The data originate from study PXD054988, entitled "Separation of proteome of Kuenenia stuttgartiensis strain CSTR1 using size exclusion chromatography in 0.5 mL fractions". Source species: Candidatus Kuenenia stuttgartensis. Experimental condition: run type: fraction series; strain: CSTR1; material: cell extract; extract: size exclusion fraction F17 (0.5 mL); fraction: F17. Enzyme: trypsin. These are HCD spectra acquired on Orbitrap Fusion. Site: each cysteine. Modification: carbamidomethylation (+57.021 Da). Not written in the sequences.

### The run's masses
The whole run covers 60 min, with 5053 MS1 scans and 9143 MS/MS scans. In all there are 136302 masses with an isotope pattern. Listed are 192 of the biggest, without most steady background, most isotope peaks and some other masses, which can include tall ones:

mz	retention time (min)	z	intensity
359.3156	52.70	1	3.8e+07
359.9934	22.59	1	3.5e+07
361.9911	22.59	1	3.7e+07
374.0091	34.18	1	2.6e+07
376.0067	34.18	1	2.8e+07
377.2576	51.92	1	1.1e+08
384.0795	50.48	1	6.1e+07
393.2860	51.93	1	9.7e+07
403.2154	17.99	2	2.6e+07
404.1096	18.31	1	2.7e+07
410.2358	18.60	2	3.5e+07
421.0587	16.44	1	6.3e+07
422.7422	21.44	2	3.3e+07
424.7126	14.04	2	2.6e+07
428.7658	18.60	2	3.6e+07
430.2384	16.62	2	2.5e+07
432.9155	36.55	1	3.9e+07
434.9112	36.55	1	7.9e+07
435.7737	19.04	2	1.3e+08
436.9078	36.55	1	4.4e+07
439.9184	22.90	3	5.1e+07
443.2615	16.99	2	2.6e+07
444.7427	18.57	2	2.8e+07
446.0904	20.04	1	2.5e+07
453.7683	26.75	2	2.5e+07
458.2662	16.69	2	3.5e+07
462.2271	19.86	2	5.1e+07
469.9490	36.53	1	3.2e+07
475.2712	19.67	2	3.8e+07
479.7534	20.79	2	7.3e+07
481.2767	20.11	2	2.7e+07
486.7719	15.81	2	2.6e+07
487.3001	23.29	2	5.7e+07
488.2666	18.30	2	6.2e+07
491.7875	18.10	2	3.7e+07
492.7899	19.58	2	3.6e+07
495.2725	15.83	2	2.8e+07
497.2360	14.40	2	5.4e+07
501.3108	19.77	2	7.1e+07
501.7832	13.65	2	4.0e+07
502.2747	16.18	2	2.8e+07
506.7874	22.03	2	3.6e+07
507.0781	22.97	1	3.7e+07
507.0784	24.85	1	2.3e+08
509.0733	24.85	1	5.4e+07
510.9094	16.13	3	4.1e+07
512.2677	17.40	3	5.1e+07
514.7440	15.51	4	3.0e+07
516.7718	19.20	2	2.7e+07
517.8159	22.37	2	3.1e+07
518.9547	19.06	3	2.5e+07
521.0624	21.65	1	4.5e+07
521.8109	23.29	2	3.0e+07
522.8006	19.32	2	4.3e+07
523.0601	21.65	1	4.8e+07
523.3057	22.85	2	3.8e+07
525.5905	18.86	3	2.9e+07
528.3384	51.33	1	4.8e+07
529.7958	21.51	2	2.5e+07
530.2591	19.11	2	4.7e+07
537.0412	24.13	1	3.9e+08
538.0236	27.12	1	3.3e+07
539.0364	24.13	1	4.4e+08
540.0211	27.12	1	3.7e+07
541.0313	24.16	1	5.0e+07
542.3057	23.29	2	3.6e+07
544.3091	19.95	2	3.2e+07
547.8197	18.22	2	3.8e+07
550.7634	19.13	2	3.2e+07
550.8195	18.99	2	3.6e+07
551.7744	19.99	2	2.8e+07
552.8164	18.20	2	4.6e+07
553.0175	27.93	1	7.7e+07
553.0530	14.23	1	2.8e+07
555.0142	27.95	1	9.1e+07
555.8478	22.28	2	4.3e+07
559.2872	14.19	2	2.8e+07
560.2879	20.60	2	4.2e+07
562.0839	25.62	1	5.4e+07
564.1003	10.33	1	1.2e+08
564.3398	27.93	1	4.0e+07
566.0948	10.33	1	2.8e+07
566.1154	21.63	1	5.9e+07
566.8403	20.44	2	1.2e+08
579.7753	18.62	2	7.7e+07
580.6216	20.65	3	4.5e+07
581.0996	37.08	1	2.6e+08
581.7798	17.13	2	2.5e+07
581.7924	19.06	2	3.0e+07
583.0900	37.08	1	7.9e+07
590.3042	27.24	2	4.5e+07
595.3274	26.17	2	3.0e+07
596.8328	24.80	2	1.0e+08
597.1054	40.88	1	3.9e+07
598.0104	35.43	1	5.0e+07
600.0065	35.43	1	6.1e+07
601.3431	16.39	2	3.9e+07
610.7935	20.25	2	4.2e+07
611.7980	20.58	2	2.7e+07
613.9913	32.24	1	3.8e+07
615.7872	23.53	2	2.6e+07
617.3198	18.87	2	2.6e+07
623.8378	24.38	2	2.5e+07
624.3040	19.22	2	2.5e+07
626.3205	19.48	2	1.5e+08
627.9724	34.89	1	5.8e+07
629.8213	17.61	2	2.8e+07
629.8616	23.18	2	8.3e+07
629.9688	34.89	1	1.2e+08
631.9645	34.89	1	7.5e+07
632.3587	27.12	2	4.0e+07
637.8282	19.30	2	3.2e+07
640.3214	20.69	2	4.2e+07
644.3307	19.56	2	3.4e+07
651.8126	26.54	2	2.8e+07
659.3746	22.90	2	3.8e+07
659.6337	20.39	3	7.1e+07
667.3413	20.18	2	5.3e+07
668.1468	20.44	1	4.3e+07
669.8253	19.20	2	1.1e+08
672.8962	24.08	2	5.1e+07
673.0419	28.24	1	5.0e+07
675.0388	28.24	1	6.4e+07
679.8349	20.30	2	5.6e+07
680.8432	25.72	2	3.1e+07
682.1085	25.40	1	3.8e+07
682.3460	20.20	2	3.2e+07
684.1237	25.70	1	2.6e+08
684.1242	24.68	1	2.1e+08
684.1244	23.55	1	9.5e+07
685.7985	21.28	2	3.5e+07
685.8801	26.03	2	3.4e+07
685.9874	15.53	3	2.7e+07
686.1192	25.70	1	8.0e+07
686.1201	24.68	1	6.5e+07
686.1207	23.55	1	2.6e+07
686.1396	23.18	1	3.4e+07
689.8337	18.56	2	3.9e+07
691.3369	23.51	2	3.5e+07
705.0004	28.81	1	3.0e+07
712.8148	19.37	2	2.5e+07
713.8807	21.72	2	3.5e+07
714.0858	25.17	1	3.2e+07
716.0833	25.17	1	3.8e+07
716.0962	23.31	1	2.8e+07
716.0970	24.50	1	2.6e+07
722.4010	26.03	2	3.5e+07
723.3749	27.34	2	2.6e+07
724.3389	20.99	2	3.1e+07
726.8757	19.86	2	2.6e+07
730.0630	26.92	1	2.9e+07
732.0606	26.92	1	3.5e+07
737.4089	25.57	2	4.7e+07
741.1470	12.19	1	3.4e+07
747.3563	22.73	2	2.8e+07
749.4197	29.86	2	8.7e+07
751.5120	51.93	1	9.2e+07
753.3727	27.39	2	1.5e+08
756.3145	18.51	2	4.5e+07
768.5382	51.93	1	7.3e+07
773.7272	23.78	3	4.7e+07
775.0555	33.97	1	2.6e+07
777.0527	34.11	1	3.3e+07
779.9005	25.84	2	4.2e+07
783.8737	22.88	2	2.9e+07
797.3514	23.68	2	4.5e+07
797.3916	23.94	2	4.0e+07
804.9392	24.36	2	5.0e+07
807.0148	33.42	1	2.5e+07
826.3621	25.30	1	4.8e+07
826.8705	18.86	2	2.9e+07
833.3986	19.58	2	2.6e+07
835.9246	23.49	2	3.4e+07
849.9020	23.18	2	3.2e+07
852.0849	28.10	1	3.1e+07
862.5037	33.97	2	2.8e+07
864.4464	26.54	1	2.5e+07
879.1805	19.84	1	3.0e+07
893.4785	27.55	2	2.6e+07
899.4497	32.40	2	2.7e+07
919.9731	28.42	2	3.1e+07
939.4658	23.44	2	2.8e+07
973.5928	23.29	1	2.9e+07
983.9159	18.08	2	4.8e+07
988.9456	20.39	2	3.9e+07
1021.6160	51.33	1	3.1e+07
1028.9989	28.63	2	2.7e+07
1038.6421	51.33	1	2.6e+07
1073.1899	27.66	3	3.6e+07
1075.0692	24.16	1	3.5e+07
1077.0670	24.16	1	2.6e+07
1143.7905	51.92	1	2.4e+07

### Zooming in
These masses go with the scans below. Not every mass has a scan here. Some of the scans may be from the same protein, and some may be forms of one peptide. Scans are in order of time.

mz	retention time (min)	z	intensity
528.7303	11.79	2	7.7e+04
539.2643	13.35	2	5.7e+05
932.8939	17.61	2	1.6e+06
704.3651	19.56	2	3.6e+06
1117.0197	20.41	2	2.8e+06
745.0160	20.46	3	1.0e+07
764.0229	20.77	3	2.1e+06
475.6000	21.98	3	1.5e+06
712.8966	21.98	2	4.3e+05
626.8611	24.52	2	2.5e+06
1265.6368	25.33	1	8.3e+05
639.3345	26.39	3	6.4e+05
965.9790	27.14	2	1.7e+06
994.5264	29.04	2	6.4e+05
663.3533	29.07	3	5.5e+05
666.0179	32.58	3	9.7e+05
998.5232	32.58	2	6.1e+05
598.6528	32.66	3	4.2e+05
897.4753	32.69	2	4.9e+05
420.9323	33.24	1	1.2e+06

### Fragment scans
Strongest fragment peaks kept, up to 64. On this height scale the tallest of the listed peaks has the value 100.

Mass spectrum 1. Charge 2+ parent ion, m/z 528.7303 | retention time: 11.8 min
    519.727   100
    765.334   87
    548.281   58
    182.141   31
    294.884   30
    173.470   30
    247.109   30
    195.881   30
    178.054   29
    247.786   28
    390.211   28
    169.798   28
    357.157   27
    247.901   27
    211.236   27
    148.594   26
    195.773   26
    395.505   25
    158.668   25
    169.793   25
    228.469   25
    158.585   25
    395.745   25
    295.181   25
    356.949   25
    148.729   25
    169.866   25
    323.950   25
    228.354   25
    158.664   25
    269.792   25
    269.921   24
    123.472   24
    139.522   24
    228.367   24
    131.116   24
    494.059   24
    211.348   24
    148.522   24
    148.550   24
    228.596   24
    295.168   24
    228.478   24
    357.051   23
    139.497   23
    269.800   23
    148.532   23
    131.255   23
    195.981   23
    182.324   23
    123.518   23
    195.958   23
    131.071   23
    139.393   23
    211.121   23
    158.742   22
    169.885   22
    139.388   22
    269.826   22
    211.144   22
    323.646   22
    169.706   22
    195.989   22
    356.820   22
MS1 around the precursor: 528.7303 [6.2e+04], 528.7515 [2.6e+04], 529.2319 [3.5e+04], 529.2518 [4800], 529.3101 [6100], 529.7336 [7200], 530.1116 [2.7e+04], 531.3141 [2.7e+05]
Peak assignments: 390.211 y4 | 548.281 y6 | 765.334 y8 | 519.727 parent-H2O(2+)
Top candidate: QYGCGTGASR
ID confidence: 55%

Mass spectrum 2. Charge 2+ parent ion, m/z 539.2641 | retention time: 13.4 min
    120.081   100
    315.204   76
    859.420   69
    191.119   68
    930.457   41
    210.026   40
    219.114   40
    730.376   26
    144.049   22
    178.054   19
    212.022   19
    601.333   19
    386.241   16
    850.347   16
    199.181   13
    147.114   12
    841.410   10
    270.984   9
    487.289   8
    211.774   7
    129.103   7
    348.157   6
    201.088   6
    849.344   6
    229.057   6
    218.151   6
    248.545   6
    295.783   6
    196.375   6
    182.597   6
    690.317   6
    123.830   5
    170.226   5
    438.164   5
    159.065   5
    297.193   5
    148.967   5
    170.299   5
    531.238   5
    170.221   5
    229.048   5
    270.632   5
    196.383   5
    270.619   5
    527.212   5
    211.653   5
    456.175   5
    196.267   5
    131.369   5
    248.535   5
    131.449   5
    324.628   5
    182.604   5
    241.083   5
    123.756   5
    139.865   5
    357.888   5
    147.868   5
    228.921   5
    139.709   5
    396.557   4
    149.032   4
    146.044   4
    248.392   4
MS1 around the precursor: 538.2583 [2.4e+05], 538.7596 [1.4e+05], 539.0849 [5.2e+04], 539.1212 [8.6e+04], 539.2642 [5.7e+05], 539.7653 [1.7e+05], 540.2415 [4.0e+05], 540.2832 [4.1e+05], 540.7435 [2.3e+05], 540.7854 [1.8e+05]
Peak assignments: 147.114 y1 | 218.151 y2 | 315.204 y3 | 386.241 y4 | 487.289 y5 | 601.333 y6 | 730.376 y7 | 859.420 y8 | 930.457 y9 | 219.114 b2 | 348.157 b3 | 129.103 y1-H2O | 297.193 y3-H2O | 841.410 y8-H2O | 191.119 a2 | 201.088 AE internal | 120.081 imm. F
Top candidate: FAEENTAPAK
ID confidence: 99%

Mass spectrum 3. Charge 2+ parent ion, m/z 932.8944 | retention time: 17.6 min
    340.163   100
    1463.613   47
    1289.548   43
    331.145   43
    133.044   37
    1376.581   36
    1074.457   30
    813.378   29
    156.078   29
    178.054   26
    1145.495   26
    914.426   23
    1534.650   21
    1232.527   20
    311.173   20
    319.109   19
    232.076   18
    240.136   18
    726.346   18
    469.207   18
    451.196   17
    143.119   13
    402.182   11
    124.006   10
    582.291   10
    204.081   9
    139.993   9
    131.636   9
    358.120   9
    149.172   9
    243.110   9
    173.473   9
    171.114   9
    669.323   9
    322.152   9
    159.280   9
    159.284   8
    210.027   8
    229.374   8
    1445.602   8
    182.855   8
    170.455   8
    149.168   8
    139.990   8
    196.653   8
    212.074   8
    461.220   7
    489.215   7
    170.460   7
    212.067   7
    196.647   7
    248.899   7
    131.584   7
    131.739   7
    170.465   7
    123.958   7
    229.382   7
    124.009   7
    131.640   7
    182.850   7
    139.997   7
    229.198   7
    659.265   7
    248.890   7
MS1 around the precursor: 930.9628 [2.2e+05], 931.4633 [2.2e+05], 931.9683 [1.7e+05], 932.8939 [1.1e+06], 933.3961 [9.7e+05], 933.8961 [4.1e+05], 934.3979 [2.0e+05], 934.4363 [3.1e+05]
Peak assignments: 156.078 y1 | 243.110 y2 | 340.163 y3 | 469.207 y4 | 582.291 y5 | 669.323 y6 | 726.346 y7 | 813.378 y8 | 914.426 y9 | 1074.457 y10 | 1145.495 y11 | 1232.527 y12 | 1289.548 y13 | 1376.581 y14 | 1463.613 y15 | 1534.650 y16 | 171.114 b2 | 331.145 b3 | 402.182 b4 | 489.215 b5 | 322.152 y3-H2O | 451.196 y4-H2O | 1445.602 y15-H2O | 143.119 a2 | 461.220 a5 | 204.081 CA-CO internal | 232.076 CA internal | 319.109 CAS internal | 133.044 imm. C(cam)
Top candidate: GICASSGSACTSGSLEPSH
ID confidence: 99%

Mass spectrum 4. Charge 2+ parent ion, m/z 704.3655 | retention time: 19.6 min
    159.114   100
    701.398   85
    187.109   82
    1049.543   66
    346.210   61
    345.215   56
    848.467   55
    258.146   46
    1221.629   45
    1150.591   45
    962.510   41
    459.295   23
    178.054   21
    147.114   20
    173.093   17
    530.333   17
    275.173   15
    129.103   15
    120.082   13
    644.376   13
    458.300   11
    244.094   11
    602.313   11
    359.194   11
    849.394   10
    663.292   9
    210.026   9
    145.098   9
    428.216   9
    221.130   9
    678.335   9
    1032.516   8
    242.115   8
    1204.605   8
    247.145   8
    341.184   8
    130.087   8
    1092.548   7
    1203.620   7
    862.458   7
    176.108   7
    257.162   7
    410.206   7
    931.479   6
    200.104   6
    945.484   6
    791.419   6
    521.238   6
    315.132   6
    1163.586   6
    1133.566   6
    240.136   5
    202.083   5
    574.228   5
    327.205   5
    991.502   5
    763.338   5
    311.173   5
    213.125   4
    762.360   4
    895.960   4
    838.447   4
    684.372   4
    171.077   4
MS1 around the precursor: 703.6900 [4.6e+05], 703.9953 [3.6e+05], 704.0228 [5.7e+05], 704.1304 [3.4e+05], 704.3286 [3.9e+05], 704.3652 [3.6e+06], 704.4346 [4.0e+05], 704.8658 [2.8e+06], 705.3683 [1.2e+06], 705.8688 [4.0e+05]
Peak assignments: 147.114 y1 | 275.173 y2 | 346.210 y3 | 459.295 y4 | 530.333 y5 | 644.376 y6 | 701.398 y7 | 848.467 y8 | 962.510 y9 | 1049.543 y10 | 1150.591 y11 | 1221.629 y12 | 187.109 b2 | 258.146 b3 | 359.194 b4 | 1133.566 b12 | 129.103 y1-H2O | 130.087 y1-NH3 | 257.162 y2-H2O | 684.372 y7-NH3 | 945.484 y9-NH3 | 1032.516 y10-NH3 | 1203.620 y12-H2O | 1204.605 y12-NH3 | 602.313 y12-H2O(2+) | 240.136 b3-H2O | 341.184 b4-H2O | 428.216 b5-H2O | 159.114 a2 | 145.098 AT-CO internal | 173.093 AT internal | 200.104 AQ internal | 202.083 SN internal | 120.082 imm. F
Top candidate: SVATSNFGNAIAQK
ID confidence: 99%

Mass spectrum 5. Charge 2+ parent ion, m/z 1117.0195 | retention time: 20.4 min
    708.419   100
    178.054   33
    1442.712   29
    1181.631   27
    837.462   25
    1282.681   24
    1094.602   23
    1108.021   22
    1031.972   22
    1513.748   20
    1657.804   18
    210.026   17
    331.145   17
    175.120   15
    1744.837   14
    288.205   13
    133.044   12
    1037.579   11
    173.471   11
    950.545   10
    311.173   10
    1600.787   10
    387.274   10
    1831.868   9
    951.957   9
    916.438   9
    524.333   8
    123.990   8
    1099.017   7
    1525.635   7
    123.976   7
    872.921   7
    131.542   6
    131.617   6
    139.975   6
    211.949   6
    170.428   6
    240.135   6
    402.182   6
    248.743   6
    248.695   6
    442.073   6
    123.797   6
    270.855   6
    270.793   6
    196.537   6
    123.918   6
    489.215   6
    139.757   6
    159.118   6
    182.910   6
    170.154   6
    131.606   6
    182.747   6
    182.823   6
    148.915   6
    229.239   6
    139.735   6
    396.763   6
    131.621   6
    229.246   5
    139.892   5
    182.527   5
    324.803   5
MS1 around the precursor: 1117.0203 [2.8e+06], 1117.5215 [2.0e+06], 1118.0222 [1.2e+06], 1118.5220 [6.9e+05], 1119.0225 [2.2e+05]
Relative to scan 3, the neutral mass is about 368.25 Da heavier. Shared peaks include scan 3's b3, b4 and b5. Shifted by that mass: that scan's y1 to 524.333 (y4 here), y3 to 708.419 (y6 here), y4 to 837.462 (y7 here), y5 to 950.545 (y8 here), y6 to 1037.579 (y9 here).
Peak assignments: 175.120 y1 | 288.205 y2 | 387.274 y3 | 524.333 y4 | 708.419 y6 | 837.462 y7 | 950.545 y8 | 1037.579 y9 | 1094.602 y10 | 1181.631 y11 | 1282.681 y12 | 1442.712 y13 | 1513.748 y14 | 1600.787 y15 | 1657.804 y16 | 1744.837 y17 | 872.921 y17(2+) | 1831.868 y18 | 916.438 y18(2+) | 951.957 y19(2+) | 1031.972 y20(2+) | 331.145 b3 | 402.182 b4 | 489.215 b5 | 1525.635 b16 | 1108.021 parent-H2O(2+) | 133.044 imm. C(cam)
Top candidate: GICASSGSACTSGSLEPSHVLR
ID confidence: 99%

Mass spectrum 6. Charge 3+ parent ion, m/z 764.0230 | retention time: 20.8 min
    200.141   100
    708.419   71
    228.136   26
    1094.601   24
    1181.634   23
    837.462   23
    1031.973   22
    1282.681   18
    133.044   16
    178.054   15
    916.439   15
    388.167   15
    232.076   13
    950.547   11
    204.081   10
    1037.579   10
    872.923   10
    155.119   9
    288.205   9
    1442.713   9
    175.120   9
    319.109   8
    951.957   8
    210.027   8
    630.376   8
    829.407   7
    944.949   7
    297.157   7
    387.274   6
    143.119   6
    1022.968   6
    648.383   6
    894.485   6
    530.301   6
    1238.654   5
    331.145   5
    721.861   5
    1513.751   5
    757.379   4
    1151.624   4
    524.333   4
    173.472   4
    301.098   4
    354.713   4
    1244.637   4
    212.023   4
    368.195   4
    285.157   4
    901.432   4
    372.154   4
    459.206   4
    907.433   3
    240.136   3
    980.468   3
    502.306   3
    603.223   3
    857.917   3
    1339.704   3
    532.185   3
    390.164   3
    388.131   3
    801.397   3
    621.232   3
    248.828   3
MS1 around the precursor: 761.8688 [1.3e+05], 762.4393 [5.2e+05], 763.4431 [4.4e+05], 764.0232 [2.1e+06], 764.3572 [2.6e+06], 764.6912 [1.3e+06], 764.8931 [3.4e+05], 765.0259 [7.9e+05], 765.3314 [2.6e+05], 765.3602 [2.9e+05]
Peak assignments: -
Top candidate: not identified

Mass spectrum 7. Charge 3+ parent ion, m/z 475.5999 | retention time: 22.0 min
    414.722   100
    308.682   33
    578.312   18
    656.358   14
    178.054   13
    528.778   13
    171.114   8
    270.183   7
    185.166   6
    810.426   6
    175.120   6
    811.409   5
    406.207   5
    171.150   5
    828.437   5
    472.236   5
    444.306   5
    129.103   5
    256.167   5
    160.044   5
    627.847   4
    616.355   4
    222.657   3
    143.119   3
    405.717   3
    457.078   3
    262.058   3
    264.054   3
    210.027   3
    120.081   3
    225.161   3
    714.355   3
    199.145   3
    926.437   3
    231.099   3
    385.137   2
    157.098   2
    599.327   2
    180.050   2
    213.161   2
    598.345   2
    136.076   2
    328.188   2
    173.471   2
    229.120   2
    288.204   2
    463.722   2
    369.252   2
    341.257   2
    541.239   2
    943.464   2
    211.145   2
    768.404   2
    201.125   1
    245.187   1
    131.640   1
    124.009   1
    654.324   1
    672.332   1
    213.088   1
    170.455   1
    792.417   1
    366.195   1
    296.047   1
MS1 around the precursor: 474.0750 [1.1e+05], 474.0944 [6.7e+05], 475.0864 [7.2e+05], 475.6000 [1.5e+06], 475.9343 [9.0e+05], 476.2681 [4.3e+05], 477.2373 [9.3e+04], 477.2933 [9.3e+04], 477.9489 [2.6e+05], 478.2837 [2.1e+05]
Peak assignments: 175.120 y1 | 288.204 y2 | 444.306 y3 | 222.657 y3(2+) | 616.355 y5 | 308.682 y5(2+) | 366.195 y6(2+) | 828.437 y7 | 414.722 y7(2+) | 943.464 y8 | 472.236 y8(2+) | 528.778 y9(2+) | 578.312 y10(2+) | 627.847 y11(2+) | 656.358 y12(2+) | 171.114 b2 | 270.183 b3 | 369.252 b4 | 598.345 y5-H2O | 599.327 y5-NH3 | 714.355 y6-NH3 | 810.426 y7-H2O | 811.409 y7-NH3 | 405.717 y7-H2O(2+) | 406.207 y7-NH3(2+) | 926.437 y8-NH3 | 463.722 y8-NH3(2+) | 143.119 a2 | 341.257 a4 | 129.103 GV-CO internal | 157.098 GV internal | 171.150 VV-CO internal | 185.166 VI-CO internal | 199.145 VV internal | 201.125 ID-CO internal | 213.088 DP internal | 213.161 VI internal | 229.120 ID internal | 256.167 GVV internal | 328.188 VID internal | 385.137 DPDG internal | 541.239 PDGDR internal | 654.324 PDGDRI internal
Top candidate: LGVVIDPDGDRIR
ID confidence: 99%

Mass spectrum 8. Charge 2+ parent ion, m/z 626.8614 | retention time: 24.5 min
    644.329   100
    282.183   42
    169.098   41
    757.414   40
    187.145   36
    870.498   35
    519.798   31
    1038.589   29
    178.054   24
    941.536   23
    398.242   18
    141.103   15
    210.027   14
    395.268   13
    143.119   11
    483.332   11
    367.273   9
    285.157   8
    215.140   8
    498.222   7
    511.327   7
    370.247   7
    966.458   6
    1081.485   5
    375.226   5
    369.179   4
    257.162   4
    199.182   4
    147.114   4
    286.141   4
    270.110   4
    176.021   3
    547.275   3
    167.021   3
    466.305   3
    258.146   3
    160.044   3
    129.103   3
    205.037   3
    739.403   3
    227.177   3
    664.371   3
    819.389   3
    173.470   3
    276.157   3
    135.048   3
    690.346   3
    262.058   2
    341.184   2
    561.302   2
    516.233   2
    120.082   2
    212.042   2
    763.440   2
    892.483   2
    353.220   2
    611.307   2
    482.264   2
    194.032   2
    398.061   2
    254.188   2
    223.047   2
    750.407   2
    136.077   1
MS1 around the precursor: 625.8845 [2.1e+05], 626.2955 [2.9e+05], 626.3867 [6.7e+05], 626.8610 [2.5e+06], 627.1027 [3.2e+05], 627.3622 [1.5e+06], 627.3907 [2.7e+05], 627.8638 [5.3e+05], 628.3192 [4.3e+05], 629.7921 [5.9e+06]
Peak assignments: 147.114 y1 | 276.157 y2 | 375.226 y3 | 547.275 y5 | 644.329 y6 | 757.414 y7 | 870.498 y8 | 941.536 y9 | 1038.589 y10 | 519.798 y10(2+) | 215.140 b2 | 129.103 y1-H2O | 258.146 y2-H2O | 739.403 y7-H2O | 187.145 a2 | 141.103 PA-CO internal | 169.098 PA internal | 199.182 IL-CO internal | 227.177 IL internal | 270.110 PGD internal | 282.183 IPA internal | 369.179 PGDV internal | 395.268 IPAI internal | 498.222 PGDVE internal
Top candidate: TIPAILPGDVEK
ID confidence: 99%

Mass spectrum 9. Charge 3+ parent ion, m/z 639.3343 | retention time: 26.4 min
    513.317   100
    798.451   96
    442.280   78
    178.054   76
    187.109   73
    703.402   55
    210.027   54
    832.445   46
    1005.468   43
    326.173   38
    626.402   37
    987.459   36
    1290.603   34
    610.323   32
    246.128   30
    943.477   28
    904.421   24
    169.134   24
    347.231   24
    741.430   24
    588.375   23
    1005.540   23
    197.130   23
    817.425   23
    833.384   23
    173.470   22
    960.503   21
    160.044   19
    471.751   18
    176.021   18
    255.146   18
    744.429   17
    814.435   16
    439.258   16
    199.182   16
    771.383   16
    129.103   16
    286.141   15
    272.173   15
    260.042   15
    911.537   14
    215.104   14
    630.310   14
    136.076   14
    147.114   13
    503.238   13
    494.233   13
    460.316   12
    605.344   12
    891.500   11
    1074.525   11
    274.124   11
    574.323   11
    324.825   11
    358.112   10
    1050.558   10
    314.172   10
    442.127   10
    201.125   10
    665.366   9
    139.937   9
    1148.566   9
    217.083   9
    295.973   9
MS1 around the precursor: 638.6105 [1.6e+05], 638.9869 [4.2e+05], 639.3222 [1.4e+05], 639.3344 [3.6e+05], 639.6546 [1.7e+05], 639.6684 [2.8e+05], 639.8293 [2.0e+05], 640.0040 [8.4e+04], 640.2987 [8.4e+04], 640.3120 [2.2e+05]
Peak assignments: 272.173 y2 | 442.280 y4 | 513.317 y5 | 626.402 y6 | 741.430 y7 | 798.451 y8 | 911.537 y9 | 217.083 b2 | 833.384 b7 | 904.421 b8 | 1005.468 b9 | 503.238 b9(2+) | 1290.603 b12 | 255.146 y2-NH3 | 987.459 b9-H2O | 494.233 b9-H2O(2+) | 286.141 LGD internal | 136.076 imm. Y
Top candidate: TDYRPAEATLGDIAGLPR
ID confidence: 99%

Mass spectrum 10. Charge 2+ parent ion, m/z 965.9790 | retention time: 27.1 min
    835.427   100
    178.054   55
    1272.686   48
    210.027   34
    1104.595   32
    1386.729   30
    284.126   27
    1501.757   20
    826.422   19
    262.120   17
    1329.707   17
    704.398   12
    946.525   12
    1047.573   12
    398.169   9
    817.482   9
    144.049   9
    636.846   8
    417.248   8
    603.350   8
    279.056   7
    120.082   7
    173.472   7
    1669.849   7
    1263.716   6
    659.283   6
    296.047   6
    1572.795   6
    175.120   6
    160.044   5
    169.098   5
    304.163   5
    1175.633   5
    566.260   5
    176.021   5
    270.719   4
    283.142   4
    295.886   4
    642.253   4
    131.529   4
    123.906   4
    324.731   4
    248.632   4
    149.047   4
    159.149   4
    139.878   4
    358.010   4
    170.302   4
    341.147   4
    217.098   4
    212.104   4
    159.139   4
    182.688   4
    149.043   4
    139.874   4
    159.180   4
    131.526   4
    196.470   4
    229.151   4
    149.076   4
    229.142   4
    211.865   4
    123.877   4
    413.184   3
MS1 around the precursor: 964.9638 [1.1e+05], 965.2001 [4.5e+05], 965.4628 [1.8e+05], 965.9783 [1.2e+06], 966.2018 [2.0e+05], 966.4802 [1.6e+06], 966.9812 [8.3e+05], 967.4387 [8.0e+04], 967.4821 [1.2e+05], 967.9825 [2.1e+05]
Peak assignments: 175.120 y1 | 304.163 y2 | 417.248 y3 | 603.350 y5 | 704.398 y6 | 817.482 y7 | 946.525 y8 | 1047.573 y9 | 1104.595 y10 | 1175.633 y11 | 1272.686 y12 | 636.846 y12(2+) | 1329.707 y13 | 1386.729 y14 | 1501.757 y15 | 1572.795 y16 | 1669.849 y17 | 835.427 y17(2+) | 262.120 b2 | 659.283 b7 | 826.422 y17-H2O(2+) | 413.184 b4-NH3 | 642.253 b7-NH3 | 169.098 PA internal | 212.104 NP internal | 283.142 NPA internal | 284.126 PAD internal | 341.147 PADG internal | 398.169 NPAD internal | 120.082 imm. F
Top candidate: FNPADGGPAGTEITSVIER
ID confidence: 99%

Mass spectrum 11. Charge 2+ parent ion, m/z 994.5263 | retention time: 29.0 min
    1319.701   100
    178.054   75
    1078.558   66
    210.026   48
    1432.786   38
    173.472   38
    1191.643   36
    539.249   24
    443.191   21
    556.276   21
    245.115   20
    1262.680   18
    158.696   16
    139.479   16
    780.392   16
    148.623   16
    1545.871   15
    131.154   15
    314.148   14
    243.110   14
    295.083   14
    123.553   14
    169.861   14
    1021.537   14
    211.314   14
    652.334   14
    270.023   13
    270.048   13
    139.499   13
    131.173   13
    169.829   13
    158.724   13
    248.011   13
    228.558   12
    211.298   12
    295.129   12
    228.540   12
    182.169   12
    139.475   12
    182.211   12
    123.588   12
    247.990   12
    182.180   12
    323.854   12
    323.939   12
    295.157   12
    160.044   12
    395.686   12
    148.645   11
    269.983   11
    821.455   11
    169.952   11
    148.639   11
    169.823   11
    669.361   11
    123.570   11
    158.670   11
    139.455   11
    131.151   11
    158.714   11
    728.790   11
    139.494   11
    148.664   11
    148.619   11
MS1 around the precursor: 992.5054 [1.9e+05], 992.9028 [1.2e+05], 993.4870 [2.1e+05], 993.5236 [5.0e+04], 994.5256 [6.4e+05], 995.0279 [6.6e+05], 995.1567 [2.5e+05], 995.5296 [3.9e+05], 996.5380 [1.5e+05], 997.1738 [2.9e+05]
Peak assignments: 821.455 y7 | 1021.537 y9 | 1078.558 y10 | 1191.643 y11 | 1262.680 y12 | 1319.701 y13 | 1432.786 y14 | 1545.871 y15 | 243.110 b3 | 314.148 b4 | 443.191 b5 | 556.276 b6 | 669.361 b7 | 539.249 b6-NH3 | 652.334 b7-NH3 | 780.392 b9-NH3
Top candidate: NAGAELLGALGAENFGDIKK
ID confidence: 99%

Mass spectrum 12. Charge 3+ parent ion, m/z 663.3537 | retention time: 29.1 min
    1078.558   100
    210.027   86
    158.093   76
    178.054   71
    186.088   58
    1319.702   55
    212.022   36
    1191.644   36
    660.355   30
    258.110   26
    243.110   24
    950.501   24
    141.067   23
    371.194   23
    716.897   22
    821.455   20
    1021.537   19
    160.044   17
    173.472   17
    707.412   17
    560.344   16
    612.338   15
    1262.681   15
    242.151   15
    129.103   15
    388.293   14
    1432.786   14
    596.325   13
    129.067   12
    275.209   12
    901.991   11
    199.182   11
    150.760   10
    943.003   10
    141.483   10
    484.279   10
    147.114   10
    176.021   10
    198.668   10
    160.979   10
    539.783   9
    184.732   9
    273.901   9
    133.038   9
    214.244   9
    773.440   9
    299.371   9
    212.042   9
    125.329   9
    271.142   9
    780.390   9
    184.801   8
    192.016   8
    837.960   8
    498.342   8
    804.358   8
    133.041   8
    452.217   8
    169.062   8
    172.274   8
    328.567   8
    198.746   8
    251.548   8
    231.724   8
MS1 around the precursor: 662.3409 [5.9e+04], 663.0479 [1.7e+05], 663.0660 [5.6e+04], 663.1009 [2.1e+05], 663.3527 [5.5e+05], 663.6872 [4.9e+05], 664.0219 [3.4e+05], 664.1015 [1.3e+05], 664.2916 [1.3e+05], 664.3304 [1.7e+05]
The same neutral mass as scan 11, in a different charge state and at about the same time. Shared peaks include that scan's b3, y7, y9, y10, y11, y12, y13 and y14.
Peak assignments: 147.114 y1 | 275.209 y2 | 388.293 y3 | 560.344 y5 | 707.412 y6 | 821.455 y7 | 950.501 y8 | 1021.537 y9 | 1078.558 y10 | 539.783 y10(2+) | 1191.644 y11 | 596.325 y11(2+) | 1262.681 y12 | 1319.702 y13 | 660.355 y13(2+) | 1432.786 y14 | 716.897 y14(2+) | 773.440 y15(2+) | 837.960 y16(2+) | 901.991 y18(2+) | 186.088 b2 | 243.110 b3 | 129.103 y1-H2O | 169.062 b2-NH3 | 780.390 b9-NH3 | 158.093 a2 | 129.067 AG internal | 242.151 LGA internal | 258.110 GAE internal | 371.194 GAEL internal
Top candidate: NAGAELLGALGAENFGDIKK
ID confidence: 99%

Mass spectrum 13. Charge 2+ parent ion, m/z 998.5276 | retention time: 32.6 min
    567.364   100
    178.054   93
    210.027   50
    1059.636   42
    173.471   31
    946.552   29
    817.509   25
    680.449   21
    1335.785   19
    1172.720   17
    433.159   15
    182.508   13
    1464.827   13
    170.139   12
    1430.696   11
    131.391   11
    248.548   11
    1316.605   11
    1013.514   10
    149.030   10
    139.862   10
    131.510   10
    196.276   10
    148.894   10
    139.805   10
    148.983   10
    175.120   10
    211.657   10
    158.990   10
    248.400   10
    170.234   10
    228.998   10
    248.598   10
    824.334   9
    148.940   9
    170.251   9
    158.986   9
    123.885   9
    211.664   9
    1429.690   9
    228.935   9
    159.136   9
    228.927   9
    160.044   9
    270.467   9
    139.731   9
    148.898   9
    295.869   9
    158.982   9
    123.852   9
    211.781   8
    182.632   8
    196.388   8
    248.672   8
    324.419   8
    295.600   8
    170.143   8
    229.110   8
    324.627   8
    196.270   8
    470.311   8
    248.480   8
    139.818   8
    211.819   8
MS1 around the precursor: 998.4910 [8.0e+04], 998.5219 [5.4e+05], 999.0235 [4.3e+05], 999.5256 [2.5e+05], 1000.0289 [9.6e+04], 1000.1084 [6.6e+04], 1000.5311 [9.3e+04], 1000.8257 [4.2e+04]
Peak assignments: 175.120 y1 | 470.311 y4 | 567.364 y5 | 680.449 y6 | 817.509 y7 | 946.552 y8 | 1059.636 y9 | 1172.720 y10 | 1335.785 y11 | 1464.827 y12 | 433.159 b4 | 824.334 b7 | 1316.605 b11 | 1429.690 b12 | 1430.696 b12 isotope
Top candidate: TTDDVEYIIEHLPPVVR
ID confidence: 99%

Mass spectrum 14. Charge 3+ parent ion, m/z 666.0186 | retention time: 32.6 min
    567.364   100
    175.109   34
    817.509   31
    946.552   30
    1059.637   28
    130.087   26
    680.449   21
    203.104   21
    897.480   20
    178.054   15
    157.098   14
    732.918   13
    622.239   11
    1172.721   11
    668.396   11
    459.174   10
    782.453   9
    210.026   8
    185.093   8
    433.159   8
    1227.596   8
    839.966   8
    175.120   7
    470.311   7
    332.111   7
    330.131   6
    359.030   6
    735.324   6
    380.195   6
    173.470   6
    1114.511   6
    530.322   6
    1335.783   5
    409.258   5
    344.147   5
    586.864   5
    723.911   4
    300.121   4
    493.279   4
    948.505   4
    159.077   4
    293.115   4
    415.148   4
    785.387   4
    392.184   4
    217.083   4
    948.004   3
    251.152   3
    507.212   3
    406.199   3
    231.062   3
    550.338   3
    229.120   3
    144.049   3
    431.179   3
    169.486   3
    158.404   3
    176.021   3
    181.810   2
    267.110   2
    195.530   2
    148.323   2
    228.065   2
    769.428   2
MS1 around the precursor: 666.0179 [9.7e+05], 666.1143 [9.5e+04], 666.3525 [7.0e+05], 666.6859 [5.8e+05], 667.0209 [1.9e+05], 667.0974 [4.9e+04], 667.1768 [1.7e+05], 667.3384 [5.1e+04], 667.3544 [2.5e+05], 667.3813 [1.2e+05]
The same neutral mass as scan 13, in a different charge state and at about the same time. Recurring here: that scan's y4, y5, y6, y7, y8, y9, y10 and y11.
Peak assignments: 175.120 y1 | 470.311 y4 | 567.364 y5 | 680.449 y6 | 817.509 y7 | 409.258 y7(2+) | 946.552 y8 | 1059.637 y9 | 530.322 y9(2+) | 1172.721 y10 | 586.864 y10(2+) | 1335.783 y11 | 668.396 y11(2+) | 732.918 y12(2+) | 782.453 y13(2+) | 839.966 y14(2+) | 897.480 y15(2+) | 948.004 y16(2+) | 203.104 b2 | 433.159 b4 | 550.338 y5-NH3 | 723.911 y12-H2O(2+) | 185.093 b2-H2O | 300.121 b3-H2O | 415.148 b4-H2O | 175.109 a2 | 217.083 TD internal | 229.120 VE internal | 231.062 DD internal | 251.152 HL internal | 267.110 EH internal | 293.115 EY internal | 330.131 DDV internal | 332.111 TDD internal | 344.147 DVE internal | 380.195 IEH internal | 392.184 VEY internal | 406.199 EYI internal | 431.179 TDDV internal | 459.174 DDVE internal | 493.279 IIEH internal | 507.212 DVEY internal | 948.505 y16(2+) isotope
Top candidate: TTDDVEYIIEHLPPVVR
ID confidence: 99%

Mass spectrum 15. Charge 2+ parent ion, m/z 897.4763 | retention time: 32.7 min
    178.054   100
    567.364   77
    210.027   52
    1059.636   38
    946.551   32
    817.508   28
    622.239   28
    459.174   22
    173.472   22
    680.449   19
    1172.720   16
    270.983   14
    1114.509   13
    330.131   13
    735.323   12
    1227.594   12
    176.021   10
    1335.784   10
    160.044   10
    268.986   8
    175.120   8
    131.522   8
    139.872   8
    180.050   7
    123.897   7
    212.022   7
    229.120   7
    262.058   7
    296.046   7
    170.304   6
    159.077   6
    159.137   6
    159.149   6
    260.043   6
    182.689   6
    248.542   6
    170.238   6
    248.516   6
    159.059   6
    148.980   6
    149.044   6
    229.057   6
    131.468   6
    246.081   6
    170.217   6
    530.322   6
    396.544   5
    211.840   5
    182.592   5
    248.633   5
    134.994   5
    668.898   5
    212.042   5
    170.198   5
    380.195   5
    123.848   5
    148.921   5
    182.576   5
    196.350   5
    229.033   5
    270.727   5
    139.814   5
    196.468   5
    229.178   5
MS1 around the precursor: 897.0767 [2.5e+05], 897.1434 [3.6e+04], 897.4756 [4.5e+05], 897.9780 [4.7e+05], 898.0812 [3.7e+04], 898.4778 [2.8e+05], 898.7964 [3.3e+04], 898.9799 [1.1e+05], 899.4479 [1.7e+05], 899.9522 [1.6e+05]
Relative to scan 14, this peptide measures about 202.10 Da lighter. Recurring here: scan 14's y5, y6, y7, y8, y9, y9(2+), y10 and y11.
Peak assignments: 175.120 y1 | 567.364 y5 | 680.449 y6 | 817.508 y7 | 946.551 y8 | 1059.636 y9 | 530.322 y9(2+) | 1172.720 y10 | 1335.784 y11 | 330.131 b3 | 459.174 b4 | 622.239 b5 | 735.323 b6 | 1114.509 b9 | 1227.594 b10 | 229.120 VE internal | 380.195 IEH internal
Top candidate: DDVEYIIEHLPPVVR
ID confidence: 99%

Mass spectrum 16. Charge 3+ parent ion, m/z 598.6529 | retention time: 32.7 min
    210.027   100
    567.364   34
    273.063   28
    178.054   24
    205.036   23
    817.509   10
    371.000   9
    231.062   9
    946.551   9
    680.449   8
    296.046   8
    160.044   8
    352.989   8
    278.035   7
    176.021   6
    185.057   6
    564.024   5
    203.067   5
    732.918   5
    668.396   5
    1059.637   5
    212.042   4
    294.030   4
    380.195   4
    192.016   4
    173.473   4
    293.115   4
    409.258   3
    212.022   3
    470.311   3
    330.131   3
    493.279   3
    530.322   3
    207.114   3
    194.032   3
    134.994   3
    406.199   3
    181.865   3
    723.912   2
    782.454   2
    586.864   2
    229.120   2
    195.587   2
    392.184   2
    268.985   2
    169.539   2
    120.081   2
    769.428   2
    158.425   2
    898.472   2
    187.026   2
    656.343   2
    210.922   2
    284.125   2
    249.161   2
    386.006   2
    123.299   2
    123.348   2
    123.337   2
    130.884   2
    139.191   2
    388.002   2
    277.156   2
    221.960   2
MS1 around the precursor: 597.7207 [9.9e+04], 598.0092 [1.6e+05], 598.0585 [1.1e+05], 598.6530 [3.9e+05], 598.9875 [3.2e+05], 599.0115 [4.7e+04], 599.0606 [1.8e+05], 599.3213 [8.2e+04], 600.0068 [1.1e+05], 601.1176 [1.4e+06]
Same neutral mass as scan 15, in a different charge state and at about the same time. The peaks in common include that scan's b3, y5, y6, y7, y8, y9 and y9(2+).
Peak assignments: 470.311 y4 | 567.364 y5 | 680.449 y6 | 817.509 y7 | 409.258 y7(2+) | 946.551 y8 | 1059.637 y9 | 530.322 y9(2+) | 586.864 y10(2+) | 668.396 y11(2+) | 732.918 y12(2+) | 782.454 y13(2+) | 231.062 b2 | 330.131 b3 | 723.912 y12-H2O(2+) | 203.067 a2 | 380.195 IEH internal | 392.184 VEY internal | 406.199 EYI internal | 493.279 IIEH internal
Top candidate: DDVEYIIEHLPPVVR
ID confidence: 99%

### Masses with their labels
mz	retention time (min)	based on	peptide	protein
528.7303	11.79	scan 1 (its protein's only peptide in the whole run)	QYGCGTGASR (uncertain)	bioF, if the peptide is right (rests on one peptide)
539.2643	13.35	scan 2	FAEENTAPAK	pgm
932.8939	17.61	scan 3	GICASSGSACTSGSLEPSH	nifS
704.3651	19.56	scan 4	SVATSNFGNAIAQK	pgm
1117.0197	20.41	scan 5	GICASSGSACTSGSLEPSHVLR	nifS
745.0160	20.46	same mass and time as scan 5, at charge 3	GICASSGSACTSGSLEPSHVLR	nifS
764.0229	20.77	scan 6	not assigned	-
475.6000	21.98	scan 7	LGVVIDPDGDRIR	pgm
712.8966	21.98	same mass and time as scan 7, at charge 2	LGVVIDPDGDRIR	pgm
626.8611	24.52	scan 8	TIPAILPGDVEK	pgm
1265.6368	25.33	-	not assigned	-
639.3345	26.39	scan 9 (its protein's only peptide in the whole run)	TDYRPAEATLGDIAGLPR	NuoF (rests on one peptide)
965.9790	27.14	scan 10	FNPADGGPAGTEITSVIER	pgm
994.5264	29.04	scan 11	NAGAELLGALGAENFGDIKK	pgm
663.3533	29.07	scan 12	NAGAELLGALGAENFGDIKK	pgm
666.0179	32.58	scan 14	TTDDVEYIIEHLPPVVR	nifS
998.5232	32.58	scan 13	TTDDVEYIIEHLPPVVR	nifS
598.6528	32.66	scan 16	DDVEYIIEHLPPVVR	nifS
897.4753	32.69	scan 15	DDVEYIIEHLPPVVR	nifS
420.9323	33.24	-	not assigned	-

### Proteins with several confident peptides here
- Scans 2, 4, 7, 8, 10, 11 and 12: 6 peptides of Putative phosphoglucomutase (pgm, A0A6G7GY81, Kuenenia stuttgartiensis). These scans cover residues 34-43, 77-96, 167-185, 196-207, 302-314 and 348-361 of its 543 residues.
- Scans 3, 5, 13, 14, 15 and 16: 4 peptides of Cysteine desulfurase (nifS, Q1Q2D8, Kuenenia stuttgartiensis). These scans cover residues 315-336 and 358-374 of its 397 residues.